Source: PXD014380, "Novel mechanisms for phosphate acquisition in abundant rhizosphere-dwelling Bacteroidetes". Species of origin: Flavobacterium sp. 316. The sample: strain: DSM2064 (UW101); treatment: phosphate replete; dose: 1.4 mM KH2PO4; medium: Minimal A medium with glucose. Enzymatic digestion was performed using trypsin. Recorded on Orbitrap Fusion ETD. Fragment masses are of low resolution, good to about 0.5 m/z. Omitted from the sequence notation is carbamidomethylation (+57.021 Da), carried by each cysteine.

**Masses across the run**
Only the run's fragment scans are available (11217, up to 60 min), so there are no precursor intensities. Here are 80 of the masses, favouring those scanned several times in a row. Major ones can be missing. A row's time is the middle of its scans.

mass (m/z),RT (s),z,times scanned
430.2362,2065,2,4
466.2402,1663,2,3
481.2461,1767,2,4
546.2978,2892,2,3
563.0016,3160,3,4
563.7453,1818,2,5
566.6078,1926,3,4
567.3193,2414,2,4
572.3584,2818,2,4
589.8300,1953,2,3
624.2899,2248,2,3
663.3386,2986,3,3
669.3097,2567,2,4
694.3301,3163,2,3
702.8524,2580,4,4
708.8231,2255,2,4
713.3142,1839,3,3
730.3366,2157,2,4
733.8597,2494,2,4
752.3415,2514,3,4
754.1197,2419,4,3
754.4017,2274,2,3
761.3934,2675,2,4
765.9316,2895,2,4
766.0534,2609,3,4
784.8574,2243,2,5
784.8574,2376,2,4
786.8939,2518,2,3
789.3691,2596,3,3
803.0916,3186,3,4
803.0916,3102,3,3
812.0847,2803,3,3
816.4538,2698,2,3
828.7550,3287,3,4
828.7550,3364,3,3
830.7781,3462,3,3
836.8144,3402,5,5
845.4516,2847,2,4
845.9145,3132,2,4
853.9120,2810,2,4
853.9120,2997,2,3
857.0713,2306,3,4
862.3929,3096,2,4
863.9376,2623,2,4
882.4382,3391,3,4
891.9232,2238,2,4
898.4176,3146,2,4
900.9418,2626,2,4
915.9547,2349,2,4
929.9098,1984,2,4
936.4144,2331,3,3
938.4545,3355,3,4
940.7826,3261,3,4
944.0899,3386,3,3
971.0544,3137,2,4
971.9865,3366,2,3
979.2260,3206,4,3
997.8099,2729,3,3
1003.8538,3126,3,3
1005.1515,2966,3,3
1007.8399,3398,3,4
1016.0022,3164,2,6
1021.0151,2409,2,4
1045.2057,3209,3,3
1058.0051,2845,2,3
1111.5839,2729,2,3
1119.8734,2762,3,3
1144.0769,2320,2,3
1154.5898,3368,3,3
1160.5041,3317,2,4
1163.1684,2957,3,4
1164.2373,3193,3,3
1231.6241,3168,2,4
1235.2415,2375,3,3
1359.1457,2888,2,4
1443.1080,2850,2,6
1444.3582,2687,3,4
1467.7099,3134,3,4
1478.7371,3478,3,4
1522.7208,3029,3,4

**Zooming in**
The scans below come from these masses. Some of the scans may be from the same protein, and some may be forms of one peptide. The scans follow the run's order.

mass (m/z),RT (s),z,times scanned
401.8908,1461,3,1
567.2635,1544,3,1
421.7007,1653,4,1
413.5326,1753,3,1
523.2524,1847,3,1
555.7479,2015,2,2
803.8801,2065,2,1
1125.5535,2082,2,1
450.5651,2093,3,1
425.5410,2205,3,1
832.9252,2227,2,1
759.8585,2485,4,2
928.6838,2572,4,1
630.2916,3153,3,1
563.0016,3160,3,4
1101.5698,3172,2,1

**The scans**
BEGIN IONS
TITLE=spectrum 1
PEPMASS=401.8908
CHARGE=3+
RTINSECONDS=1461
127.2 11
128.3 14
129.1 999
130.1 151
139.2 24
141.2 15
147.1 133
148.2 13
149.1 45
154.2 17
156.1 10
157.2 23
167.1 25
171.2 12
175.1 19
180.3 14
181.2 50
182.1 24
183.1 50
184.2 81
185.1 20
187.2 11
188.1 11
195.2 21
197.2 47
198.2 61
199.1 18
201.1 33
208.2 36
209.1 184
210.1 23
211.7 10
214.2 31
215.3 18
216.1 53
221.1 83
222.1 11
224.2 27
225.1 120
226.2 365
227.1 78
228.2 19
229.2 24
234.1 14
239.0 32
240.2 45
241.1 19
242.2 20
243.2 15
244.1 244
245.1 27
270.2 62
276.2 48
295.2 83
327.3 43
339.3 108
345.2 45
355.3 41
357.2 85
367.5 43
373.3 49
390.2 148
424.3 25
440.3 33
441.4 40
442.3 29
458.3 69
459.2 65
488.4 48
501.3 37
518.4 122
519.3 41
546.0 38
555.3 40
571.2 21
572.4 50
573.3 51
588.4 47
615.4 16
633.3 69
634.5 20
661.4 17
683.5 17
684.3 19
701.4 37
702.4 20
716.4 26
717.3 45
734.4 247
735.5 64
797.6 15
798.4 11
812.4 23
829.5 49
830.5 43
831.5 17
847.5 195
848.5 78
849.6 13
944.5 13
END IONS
Peak annotations:
- y(1) +K, 147.1
- y(2) +E, 276.2
- y(3) +N, 390.2
- y(4) +K, 518.4
- y(5) +D, 633.3
- y(6) +T, 734.4
- y(7) +L, 847.5
- y(7)^2+, 424.3
- y(8)^2+ +K, 488.4
- b(2) +ID, 229.2
- b(3) +K, 357.2
- y(1)-H2O, 129.1
- y(4)-NH3, 501.3
- b(3)-H2O, 339.3
- a(2), 201.1
- y(4) 13C, 519.3
- y(5) 13C, 634.5
- y(6) 13C, 735.5
- y(7) 13C, 848.5
Sequence: IDKLTDKNEK, high, 99%

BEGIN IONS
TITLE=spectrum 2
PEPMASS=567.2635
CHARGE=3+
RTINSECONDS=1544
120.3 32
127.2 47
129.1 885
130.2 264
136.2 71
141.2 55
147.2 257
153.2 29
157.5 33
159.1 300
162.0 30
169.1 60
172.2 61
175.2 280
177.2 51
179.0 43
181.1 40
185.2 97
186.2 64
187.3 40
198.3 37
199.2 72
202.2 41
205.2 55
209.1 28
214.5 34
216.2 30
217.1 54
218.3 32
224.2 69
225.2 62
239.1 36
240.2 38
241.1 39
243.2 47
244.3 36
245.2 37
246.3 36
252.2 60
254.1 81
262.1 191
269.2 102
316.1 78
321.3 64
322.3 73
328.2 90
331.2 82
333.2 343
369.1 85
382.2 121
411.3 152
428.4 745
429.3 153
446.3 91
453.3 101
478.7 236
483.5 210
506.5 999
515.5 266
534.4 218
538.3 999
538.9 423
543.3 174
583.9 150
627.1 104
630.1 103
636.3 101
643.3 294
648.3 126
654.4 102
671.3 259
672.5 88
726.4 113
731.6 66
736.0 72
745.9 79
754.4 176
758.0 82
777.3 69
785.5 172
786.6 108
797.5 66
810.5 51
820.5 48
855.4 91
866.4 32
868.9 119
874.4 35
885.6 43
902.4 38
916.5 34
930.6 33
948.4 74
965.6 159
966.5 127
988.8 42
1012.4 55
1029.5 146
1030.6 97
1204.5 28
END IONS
Peak annotations:
- y(1) +K, 147.2
- y(7), 785.5
- y(13)^2+, 758.0
- b(4)^2+, 224.2
- y(1)-H2O, 129.1
- b(2)-NH3, 169.1
- a(6), 643.3
- y(2) or b(3), 333.2
- b(9)-H2O^2+ or y(9)-H2O^2+, 506.5
- y(9)^2+ or b(9)^2+, 515.5
- y(5) or b(5), 534.4
- y(10)^2+ or b(10)^2+, 583.9
- b(6)-NH3 or y(6)-NH3, 654.4
- y(6) or b(6), 671.3
- y(9) or b(9), 1029.5
- imm W, 159.1
Sequence: KGFNSHPM(ox)NHGGSWK, high, 98%

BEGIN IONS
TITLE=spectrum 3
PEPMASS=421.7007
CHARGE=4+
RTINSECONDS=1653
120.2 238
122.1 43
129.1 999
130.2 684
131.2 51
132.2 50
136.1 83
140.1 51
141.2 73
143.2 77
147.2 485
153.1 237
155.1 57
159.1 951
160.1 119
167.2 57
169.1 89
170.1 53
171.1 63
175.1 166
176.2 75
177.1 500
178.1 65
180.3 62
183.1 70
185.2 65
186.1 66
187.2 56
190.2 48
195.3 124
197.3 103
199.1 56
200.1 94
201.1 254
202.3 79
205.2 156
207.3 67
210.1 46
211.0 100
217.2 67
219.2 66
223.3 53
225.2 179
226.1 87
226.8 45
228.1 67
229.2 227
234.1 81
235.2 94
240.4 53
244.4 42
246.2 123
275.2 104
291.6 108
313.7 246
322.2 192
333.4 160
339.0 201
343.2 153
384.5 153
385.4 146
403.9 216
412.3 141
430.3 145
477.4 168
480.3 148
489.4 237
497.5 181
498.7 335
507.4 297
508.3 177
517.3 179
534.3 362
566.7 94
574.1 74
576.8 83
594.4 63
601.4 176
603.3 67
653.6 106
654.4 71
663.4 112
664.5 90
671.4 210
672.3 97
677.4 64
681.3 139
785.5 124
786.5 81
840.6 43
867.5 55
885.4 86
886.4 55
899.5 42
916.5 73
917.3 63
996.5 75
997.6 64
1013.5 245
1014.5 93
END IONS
Peak annotations:
- y(1) +K, 147.2
- y(4) +GSW, 477.4
- y(7) +NHG, 785.5
- y(8) +M, 916.5
- b(2) +KG, 186.1
- b(8), 899.5
- y(1)-H2O, 129.1
- y(2) or b(3), 333.4
- y(9)^2+ or b(9)^2+, 507.4
- b(5)-NH3 or y(5)-NH3, 517.3
- y(5) or b(5), 534.3
- y(6) or b(6), 671.4
- y(9) or b(9), 1013.5
- imm F, 120.2
- imm W, 159.1
- y(7) 13C, 786.5
Sequence: KGFNSHPMNHGGSWK, high, 99%

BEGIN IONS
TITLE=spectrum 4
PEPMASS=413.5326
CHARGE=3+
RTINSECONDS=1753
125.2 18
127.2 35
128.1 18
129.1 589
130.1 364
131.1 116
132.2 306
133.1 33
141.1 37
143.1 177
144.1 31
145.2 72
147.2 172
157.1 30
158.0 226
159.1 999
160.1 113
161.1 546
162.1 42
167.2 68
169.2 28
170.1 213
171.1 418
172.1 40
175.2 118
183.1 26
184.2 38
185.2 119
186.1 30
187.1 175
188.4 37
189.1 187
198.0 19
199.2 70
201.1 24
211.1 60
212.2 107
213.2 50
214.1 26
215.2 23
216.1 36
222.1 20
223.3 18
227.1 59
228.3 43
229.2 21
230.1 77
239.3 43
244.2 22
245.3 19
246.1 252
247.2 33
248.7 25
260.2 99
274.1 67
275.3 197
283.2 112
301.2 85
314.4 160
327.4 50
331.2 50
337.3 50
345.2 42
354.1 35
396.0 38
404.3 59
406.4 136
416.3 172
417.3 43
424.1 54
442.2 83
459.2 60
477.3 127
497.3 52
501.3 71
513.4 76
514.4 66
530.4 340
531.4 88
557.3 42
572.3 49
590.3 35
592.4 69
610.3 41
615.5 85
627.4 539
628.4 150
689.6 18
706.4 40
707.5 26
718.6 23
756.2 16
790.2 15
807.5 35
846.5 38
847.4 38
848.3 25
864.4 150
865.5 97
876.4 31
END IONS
Peak annotations:
- y(1) +K, 147.2
- y(2) +K, 275.3
- y(3) +M, 406.4
- y(4) +A, 477.3
- y(5) +D, 592.4
- y(6) +N, 706.4
- y(7) +T, 807.5
- y(8) +G, 864.4
- b(2) +TS, 189.1
- y(1)-H2O, 129.1
- b(2)-H2O, 171.1
- a(2), 161.1
- imm W, 159.1
- y(8) 13C, 865.5
Sequence: TSWGTNDAMKK, high, 99%

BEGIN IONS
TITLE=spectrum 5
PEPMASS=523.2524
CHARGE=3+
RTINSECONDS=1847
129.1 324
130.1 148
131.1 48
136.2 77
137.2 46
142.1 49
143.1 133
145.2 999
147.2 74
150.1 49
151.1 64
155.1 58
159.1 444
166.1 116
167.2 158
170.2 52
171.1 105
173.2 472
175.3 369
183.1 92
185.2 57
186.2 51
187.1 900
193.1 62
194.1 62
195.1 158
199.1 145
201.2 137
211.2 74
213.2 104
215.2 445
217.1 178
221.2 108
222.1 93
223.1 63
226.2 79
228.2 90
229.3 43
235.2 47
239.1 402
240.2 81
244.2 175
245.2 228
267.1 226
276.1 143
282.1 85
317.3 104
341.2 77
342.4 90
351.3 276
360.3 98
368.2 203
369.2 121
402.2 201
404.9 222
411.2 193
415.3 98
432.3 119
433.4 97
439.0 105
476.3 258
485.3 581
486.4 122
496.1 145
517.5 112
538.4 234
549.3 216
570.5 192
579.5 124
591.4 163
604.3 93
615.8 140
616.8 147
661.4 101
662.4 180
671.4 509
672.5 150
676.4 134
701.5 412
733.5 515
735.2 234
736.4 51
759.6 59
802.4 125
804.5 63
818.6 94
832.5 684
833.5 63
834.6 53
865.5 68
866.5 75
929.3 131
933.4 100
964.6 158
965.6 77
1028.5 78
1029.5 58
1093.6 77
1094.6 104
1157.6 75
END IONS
Peak annotations:
- y(1) +R, 175.3
- y(3) +NL, 402.2
- y(4) +M(ox), 549.3
- y(5) +W, 735.2
- y(5)^2+, 368.2
- y(7) +GH, 929.3
- y(8) +V, 1028.5
- y(9) +E, 1157.6
- y(9)^2+, 579.5
- y(12)^2+ +ATH, 733.5
- b(2) +TA, 173.2
- b(4) +TH, 411.2
- b(2)-H2O, 155.1
- a(2), 145.2
- parent-H2O^3+, 517.5
- imm W, 159.1
- y(5) 13C, 736.4
- y(8) 13C, 1029.5
Sequence: TATHEVGHWM(ox)NLR, high, 99%

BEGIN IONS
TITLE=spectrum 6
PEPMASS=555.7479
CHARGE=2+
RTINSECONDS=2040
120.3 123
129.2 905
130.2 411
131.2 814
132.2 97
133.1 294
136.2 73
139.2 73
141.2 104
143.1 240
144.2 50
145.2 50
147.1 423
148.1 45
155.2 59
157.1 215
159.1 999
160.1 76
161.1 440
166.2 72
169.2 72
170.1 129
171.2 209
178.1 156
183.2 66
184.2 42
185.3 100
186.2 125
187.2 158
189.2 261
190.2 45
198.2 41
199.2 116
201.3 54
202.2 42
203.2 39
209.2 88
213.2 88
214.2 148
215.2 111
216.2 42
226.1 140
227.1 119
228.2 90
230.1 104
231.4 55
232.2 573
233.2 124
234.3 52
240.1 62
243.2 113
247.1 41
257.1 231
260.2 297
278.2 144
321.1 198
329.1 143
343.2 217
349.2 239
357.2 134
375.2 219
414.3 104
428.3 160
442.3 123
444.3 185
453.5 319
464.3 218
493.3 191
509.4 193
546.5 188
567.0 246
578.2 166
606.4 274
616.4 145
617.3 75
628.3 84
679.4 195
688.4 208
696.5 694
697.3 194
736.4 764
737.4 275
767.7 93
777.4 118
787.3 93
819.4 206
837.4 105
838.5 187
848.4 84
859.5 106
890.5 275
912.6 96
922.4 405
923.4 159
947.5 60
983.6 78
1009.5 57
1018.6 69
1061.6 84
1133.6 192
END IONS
Relative to scan 4, this peptide measures about 128.09 Da lighter. The peaks in common include scan 4's b(2) and y(1). Shifted by that mass: that scan's y(3) to 278.2 (y(2) here), y(4) to 349.2 (y(3) here), y(5) to 464.3 (y(4) here), y(6) to 578.2 (y(5) here), y(7) to 679.4 (y(6) here).
Peak annotations:
- y(1) +K, 147.1
- y(2) +M, 278.2
- y(3) +A, 349.2
- y(4) +D, 464.3
- y(5) +N, 578.2
- y(6) +T, 679.4
- y(7) +G, 736.4
- y(8) +W, 922.4
- y(9) +S, 1009.5
- b(2) +TS, 189.2
- b(3) +W, 375.2
- y(1)-H2O, 129.2
- y(2)-H2O, 260.2
- b(2)-H2O, 171.2
- b(3)-H2O, 357.2
- b(4)-H2O, 414.3
- b(9)-NH3, 947.5
- a(2), 161.1
- imm W, 159.1
- y(7) 13C, 737.4
- y(8) 13C, 923.4
Sequence: TSWGTNDAMK, high, 99%

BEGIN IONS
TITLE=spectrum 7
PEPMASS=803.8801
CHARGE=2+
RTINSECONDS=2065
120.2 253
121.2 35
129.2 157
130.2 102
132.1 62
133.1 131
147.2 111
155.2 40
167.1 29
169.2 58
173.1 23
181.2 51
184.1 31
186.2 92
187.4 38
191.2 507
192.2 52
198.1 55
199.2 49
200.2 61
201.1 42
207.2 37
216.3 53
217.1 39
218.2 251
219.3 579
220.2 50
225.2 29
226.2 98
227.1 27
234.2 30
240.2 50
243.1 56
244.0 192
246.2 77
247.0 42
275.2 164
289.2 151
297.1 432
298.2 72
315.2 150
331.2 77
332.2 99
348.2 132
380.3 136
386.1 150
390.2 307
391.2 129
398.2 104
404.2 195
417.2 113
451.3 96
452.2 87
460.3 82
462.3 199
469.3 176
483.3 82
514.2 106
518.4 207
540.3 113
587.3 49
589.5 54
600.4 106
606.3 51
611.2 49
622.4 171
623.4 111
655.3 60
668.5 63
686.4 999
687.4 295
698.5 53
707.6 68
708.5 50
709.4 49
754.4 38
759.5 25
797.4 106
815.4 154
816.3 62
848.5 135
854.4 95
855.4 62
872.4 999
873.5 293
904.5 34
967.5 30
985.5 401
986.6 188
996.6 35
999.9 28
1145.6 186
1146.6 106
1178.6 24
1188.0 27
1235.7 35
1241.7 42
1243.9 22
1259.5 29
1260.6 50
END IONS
Peak annotations: no ion series assigned
Sequence: no peptide assigned

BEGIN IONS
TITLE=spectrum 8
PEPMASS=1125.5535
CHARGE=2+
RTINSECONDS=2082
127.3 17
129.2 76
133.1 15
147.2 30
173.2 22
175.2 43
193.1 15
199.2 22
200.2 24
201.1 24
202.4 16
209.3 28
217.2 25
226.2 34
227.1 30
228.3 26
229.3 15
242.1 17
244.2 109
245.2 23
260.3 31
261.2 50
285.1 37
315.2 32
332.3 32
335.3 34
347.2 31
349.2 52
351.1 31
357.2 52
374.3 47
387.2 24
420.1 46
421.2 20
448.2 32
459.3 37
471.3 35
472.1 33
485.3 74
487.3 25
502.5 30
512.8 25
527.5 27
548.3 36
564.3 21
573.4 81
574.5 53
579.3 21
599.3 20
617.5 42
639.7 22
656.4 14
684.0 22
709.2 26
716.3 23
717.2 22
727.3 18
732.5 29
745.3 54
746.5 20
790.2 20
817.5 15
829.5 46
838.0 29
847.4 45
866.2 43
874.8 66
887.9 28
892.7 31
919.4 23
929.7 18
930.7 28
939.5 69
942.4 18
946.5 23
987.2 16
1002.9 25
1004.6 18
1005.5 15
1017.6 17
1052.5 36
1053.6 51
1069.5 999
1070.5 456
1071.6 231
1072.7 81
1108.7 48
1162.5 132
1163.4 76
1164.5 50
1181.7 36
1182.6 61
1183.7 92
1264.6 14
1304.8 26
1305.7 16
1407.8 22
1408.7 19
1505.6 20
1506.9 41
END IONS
Peak annotations: no ion series assigned
Sequence: unassigned

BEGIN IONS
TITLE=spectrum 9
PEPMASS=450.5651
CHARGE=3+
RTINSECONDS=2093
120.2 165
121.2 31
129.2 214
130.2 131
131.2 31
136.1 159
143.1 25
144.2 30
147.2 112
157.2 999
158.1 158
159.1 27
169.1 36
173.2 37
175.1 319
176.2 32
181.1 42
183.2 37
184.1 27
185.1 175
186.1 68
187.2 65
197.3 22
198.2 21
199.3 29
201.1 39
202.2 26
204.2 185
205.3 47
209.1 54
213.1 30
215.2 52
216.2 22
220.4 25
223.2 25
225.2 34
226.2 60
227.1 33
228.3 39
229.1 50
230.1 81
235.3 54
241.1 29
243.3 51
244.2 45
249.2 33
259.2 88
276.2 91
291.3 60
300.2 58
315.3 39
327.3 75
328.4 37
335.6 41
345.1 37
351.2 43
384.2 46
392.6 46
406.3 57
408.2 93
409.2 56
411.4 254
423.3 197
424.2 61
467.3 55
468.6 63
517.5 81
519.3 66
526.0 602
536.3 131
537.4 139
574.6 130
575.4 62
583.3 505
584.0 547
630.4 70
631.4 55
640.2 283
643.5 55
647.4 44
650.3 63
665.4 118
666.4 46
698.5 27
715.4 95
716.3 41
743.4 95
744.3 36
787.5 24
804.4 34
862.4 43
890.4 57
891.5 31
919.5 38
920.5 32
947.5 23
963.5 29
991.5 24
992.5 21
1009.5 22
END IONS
Peak annotations:
- y(1) +R, 175.1
- y(2) +T, 276.2
- y(3) +F, 423.3
- y(4) +I, 536.3
- y(5) +E, 665.4
- y(6)^2+ +R, 411.4
- y(8)^2+ +ND, 526.0
- y(9)^2+ +D, 583.3
- y(10)^2+ +L, 640.2
- b(2) +AL, 185.1
- b(3) +D, 300.2
- y(2)-NH3, 259.2
- a(2) or y(1)-H2O, 157.2
- imm F, 120.2
- y(3) 13C, 424.2
- y(5) 13C, 666.4
Sequence: ALDNDREIFTR, high, 99%

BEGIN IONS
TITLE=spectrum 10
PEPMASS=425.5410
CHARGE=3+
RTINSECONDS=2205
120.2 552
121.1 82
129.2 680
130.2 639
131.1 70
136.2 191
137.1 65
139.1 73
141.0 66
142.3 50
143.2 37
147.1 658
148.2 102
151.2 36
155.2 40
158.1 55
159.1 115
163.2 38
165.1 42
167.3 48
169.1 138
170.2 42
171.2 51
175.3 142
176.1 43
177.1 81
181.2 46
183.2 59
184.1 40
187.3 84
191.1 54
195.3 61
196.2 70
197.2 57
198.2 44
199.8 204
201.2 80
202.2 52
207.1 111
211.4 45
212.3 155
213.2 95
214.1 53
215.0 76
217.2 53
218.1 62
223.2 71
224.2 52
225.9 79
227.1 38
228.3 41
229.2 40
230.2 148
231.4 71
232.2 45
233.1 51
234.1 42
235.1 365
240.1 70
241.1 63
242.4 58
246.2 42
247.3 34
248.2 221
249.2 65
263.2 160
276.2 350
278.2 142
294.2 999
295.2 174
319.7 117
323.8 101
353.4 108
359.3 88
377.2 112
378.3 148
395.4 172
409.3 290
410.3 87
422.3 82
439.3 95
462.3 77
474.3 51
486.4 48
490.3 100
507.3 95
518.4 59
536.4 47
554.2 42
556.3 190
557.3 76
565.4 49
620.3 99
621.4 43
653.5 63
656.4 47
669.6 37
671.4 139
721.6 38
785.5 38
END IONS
Peak annotations:
- y(1) +K, 147.1
- y(2) +F, 294.2
- y(3) +D, 409.3
- y(4) +F, 556.3
- y(5) +D, 671.4
- b(2) +M(ox)K, 276.2
- b(3) +T, 377.2
- b(4) +L, 490.3
- y(1)-H2O, 129.2
- a(2), 248.2
- imm F, 120.2
- y(3) 13C, 410.3
- y(4) 13C, 557.3
Sequence: M(ox)KTLNDFDFK, high, 99%

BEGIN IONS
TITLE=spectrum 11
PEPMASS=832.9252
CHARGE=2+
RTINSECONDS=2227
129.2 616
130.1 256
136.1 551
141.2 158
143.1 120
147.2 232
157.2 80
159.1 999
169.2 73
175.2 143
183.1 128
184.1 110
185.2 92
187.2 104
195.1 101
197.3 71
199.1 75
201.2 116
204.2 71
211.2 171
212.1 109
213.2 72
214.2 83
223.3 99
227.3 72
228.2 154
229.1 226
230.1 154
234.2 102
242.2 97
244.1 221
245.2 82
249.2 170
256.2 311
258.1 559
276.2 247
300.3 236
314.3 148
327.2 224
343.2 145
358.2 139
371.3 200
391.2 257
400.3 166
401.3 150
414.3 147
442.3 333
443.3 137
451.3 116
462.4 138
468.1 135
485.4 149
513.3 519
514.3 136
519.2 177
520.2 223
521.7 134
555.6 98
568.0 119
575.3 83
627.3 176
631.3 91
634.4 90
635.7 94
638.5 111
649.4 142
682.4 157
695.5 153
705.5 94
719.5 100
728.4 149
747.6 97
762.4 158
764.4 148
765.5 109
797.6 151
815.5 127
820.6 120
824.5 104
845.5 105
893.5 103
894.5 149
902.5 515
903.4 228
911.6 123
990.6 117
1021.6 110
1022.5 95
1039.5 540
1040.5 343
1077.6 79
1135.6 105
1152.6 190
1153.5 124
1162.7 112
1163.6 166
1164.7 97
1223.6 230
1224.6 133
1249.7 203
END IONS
Peak annotations:
- y(1) +K, 147.2
- y(2) +E, 276.2
- y(3) +D, 391.2
- y(4) +K, 519.2
- y(5) +Y, 682.4
- y(6) +Y, 845.5
- y(7) +G, 902.5
- y(8) +H, 1039.5
- y(9) +I, 1152.6
- y(10) +A, 1223.6
- y(11)^2+ +W, 705.5
- y(13)^2+ +AL, 797.6
- b(2) +AA, 143.1
- b(3) +L, 256.2
- b(4) +W, 442.3
- b(5) +A, 513.3
- b(8) +IHG, 820.6
- y(1)-H2O, 129.2
- y(9)-NH3, 1135.6
- a(3), 228.2
- a(4), 414.3
- a(5), 485.4
- imm Y, 136.1
- imm W, 159.1
- b(4) 13C, 443.3
- b(5) 13C, 514.3
- y(7) 13C, 903.4
- y(8) 13C, 1040.5
- y(9) 13C, 1153.5
- y(10) 13C, 1224.6
Sequence: AALWAIHGYYKDEK, high, 99%

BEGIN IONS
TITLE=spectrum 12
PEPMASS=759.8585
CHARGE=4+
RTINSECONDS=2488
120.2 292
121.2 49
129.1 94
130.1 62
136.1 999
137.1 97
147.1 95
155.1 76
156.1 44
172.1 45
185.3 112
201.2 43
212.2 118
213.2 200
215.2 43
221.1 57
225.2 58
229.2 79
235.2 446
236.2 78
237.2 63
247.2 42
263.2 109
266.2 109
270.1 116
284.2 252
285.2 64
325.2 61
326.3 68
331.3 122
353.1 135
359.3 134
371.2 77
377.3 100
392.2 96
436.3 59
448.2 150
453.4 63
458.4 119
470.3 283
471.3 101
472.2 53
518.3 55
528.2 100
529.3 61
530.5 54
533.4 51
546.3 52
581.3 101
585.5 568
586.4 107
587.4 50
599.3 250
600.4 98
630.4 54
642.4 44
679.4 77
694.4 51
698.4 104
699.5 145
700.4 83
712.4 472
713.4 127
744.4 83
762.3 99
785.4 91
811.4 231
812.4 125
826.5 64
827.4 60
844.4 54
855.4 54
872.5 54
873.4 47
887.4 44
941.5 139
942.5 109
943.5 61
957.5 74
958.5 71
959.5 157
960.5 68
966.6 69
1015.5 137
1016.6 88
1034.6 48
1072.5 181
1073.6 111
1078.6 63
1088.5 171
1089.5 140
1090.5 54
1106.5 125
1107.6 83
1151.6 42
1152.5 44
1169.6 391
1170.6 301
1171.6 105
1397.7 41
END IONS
Peak annotations: no ion series assigned
Sequence: not identified

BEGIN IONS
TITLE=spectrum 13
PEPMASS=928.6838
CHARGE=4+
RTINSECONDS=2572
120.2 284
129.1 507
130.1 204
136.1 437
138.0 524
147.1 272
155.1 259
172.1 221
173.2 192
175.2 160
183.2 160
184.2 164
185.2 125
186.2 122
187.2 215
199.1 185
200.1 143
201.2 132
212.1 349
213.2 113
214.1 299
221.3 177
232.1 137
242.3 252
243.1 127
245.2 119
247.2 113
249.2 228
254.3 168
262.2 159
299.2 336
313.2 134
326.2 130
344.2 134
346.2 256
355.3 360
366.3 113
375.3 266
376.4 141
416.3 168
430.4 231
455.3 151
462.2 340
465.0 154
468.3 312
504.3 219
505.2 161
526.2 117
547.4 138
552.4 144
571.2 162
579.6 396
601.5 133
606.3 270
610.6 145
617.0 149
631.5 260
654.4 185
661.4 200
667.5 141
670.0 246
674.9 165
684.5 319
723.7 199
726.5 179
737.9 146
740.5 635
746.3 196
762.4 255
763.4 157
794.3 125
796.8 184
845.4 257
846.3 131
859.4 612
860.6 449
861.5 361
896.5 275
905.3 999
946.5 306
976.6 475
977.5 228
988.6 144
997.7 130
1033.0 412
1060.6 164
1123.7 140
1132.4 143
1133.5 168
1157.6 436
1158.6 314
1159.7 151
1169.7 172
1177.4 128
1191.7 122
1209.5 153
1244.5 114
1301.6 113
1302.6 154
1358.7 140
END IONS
Peak annotations:
- y(1) +K, 147.1
- y(6), 606.3
- y(8) +GV, 762.4
- y(9) +P, 859.4
- y(9)^2+, 430.4
- y(10) +S, 946.5
- y(12) +PN, 1157.6
- y(12)^2+, 579.6
- y(13) +S, 1244.5
- y(14) +G, 1301.6
- b(13)^2+, 740.5
- b(16)^2+ +IQA, 896.5
- y(1)-H2O, 129.1
- b(22)-H2O^2+, 1123.7
- a(5), 571.2
- y(11) or y(23)^2+, 1060.6
- b(10) or b(22)^2+, 1132.4
- imm Y, 136.1
- y(8) 13C, 763.4
- y(12) 13C, 1158.6
Sequence: FAGCYHGHSDSFLIQAGSGAVTFGSPNSPGVTEGTAK, high, 99%

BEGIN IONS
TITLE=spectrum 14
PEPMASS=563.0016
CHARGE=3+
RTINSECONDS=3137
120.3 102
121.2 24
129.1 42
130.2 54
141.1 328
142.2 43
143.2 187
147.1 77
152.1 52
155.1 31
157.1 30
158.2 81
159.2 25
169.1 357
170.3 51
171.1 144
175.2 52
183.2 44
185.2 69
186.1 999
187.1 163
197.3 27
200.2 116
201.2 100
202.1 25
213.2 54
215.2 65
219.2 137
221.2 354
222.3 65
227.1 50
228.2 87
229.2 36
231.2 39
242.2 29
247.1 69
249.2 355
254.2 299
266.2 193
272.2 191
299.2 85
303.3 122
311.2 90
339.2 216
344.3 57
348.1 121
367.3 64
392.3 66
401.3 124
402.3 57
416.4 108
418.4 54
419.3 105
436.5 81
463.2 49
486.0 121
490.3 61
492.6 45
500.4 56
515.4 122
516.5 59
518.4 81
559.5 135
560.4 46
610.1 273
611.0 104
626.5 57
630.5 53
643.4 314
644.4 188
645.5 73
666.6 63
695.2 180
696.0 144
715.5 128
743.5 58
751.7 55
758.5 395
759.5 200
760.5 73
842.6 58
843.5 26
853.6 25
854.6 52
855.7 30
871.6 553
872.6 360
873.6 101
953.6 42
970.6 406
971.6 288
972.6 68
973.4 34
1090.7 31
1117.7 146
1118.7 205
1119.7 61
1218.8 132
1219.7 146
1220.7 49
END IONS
Peak annotations:
- y(1) +K, 147.1
- y(2) +R, 303.3
- y(2)^2+, 152.1
- y(3) +I, 416.4
- y(4) +V, 515.4
- y(5) +Q, 643.4
- y(6) +D, 758.5
- y(7) +L, 871.6
- y(7)^2+, 436.5
- y(8) +V, 970.6
- y(8)^2+, 486.0
- y(9) +F, 1117.7
- y(9)^2+, 559.5
- y(10) +T, 1218.8
- y(10)^2+, 610.1
- y(11)^2+ +I, 666.6
- y(12)^2+ +G, 695.2
- y(13)^2+ +I, 751.7
- b(2) +AN, 186.1
- b(3) +I, 299.2
- y(1)-H2O, 129.1
- y(5)-NH3, 626.5
- y(8)-NH3, 953.6
- b(2)-NH3, 169.1
- b(4)-NH3, 339.2
- a(2), 158.2
- y(6) 13C, 759.5
- y(7) 13C, 872.6
- y(8) 13C, 971.6
Sequence: ANIGITFVLDQVIRK, high, 99%

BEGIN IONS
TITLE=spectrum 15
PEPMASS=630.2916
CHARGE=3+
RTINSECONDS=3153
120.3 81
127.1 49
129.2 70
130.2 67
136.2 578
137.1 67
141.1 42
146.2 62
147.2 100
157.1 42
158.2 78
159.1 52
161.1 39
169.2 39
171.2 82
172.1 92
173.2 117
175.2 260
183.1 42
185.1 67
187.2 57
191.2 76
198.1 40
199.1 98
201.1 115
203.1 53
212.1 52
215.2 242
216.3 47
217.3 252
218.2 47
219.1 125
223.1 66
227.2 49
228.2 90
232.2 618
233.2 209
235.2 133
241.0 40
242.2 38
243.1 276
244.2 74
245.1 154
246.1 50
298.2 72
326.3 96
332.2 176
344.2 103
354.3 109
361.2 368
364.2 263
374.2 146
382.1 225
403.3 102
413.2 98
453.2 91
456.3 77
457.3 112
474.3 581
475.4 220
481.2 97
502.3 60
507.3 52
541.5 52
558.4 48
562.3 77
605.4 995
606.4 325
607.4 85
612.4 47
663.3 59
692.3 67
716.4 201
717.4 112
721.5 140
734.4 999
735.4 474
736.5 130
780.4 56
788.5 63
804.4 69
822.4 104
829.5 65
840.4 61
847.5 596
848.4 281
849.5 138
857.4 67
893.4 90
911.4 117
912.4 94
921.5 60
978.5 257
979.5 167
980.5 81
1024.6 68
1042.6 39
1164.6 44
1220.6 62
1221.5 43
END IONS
Peak annotations:
- y(1) +R, 175.2
- y(2) +G, 232.2
- y(3) +E, 361.2
- y(4) +L, 474.3
- y(5) +M, 605.4
- y(6) +E, 734.4
- y(7) +L, 847.5
- y(8) +M, 978.5
- y(12), 1220.6
- b(2) +MS, 219.1
- b(3) +Y, 382.1
- b(4) +V, 481.2
- b(9), 840.4
- b(10) +A, 911.4
- b(11) +M, 1042.6
- y(1)-H2O, 157.1
- y(1)-NH3, 158.2
- y(2)-NH3, 215.2
- y(3)-NH3, 344.2
- y(4)-NH3, 457.3
- y(6)-H2O, 716.4
- b(2)-H2O, 201.1
- b(3)-H2O, 364.2
- b(9)-H2O, 822.4
- b(10)-H2O, 893.4
- a(2), 191.2
- a(4), 453.2
- imm Y, 136.2
- y(4) 13C, 475.4
- y(5) 13C, 606.4
- y(6) 13C, 735.4
- y(7) 13C, 848.4
- y(8) 13C, 979.5
- y(12) 13C, 1221.5
Sequence: MSYVSTGGGAMLEMLEGR, high, 99%

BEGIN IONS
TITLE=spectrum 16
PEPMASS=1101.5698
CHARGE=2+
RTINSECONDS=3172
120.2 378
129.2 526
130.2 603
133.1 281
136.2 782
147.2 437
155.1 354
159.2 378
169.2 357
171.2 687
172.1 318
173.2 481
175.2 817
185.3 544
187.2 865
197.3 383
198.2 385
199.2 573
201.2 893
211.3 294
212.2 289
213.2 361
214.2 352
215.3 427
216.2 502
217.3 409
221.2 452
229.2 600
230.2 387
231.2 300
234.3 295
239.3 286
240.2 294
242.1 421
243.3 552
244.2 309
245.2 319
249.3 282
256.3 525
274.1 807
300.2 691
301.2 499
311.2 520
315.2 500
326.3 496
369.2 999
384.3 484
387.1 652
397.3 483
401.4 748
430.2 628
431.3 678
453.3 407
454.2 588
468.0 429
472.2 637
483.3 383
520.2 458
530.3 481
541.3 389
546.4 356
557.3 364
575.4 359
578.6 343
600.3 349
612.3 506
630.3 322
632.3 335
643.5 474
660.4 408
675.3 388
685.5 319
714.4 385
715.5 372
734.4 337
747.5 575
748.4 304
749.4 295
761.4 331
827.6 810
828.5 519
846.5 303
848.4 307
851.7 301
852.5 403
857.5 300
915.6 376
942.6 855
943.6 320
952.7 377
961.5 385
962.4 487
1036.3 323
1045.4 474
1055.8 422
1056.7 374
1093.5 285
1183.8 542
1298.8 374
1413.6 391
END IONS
Peak annotations:
- y(1) +R, 175.2
- y(3) +IL, 401.4
- y(4) +E, 530.3
- y(5) +L, 643.5
- y(6) +A, 714.4
- y(7) +L, 827.6
- y(8) +D, 942.6
- y(9) +L, 1055.8
- y(10) +K, 1183.8
- y(11) +D, 1298.8
- b(2) +IG, 171.2
- b(3) +E, 300.2
- b(6) +SIC, 660.4
- b(4)-H2O, 369.2
- parent-NH3^2+, 1093.5
- y(7) 13C, 828.5
- y(8) 13C, 943.6
Sequence: IGESICEDDKLDLALEILR, high, 99%

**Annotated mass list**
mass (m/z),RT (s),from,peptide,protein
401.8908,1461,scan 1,IDKLTDKNEK,Uncharacterized protein (A0ABY0M2K4)
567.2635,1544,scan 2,KGFNSHPM(ox)NHGGSWK,UPF0173 metal-dependent hydrolase SAMN02927916_1956 (A0ABY0LMW0)
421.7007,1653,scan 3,KGFNSHPMNHGGSWK,UPF0173 metal-dependent hydrolase SAMN02927916_1956 (A0ABY0LMW0)
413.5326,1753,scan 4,TSWGTNDAMKK,Pregnancy-associated plasma protein-A (A0ABY0LUV4)
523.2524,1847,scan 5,TATHEVGHWM(ox)NLR,Pregnancy-associated plasma protein-A (A0ABY0LUV4)
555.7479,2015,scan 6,TSWGTNDAMK,Pregnancy-associated plasma protein-A (A0ABY0LUV4)
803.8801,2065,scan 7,unlabelled,-
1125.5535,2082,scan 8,unlabelled,-
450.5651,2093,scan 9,ALDNDREIFTR,hemL
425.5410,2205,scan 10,M(ox)KTLNDFDFK,pgk
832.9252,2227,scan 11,AALWAIHGYYKDEK,Uncharacterized protein (A0ABY0M2K4)
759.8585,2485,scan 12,unlabelled,-
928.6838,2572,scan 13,FAGCYHGHSDSFLIQAGSGAVTFGSPNSPGVTEGTAK,hemL
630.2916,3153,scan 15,MSYVSTGGGAMLEMLEGR,pgk
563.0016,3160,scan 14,ANIGITFVLDQVIRK,Pregnancy-associated plasma protein-A (A0ABY0LUV4)
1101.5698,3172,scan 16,IGESICEDDKLDLALEILR,a variant or close relative of pgk

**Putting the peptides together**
- Scans 1 and 11: 2 peptides of Uncharacterized protein (SAMN02927916_4207, A0ABY0M2K4, Flavobacterium anhuiense). These scans cover residues 308-321 and 456-465 of its 786 residues.
- Scans 4, 5, 6 and 14: 4 peptides of Pregnancy-associated plasma protein-A (SAMN02927916_2599, A0ABY0LUV4, Flavobacterium anhuiense). These scans cover residues 133-147, 152-162 and 226-238 of its 320 residues.
- Scans 9 and 13: 2 peptides of Glutamate-1-semialdehyde 2,1-aminomutase (hemL, A0A444W1M3, Flavobacterium anhuiense). These scans cover residues 140-176 and 316-326 of its 428 residues.
- Scans 10, 15 and 16: 3 peptides of Phosphoglycerate kinase (pgk, A0AAC9CYZ8, Flavobacterium anhuiense) or of its close relatives.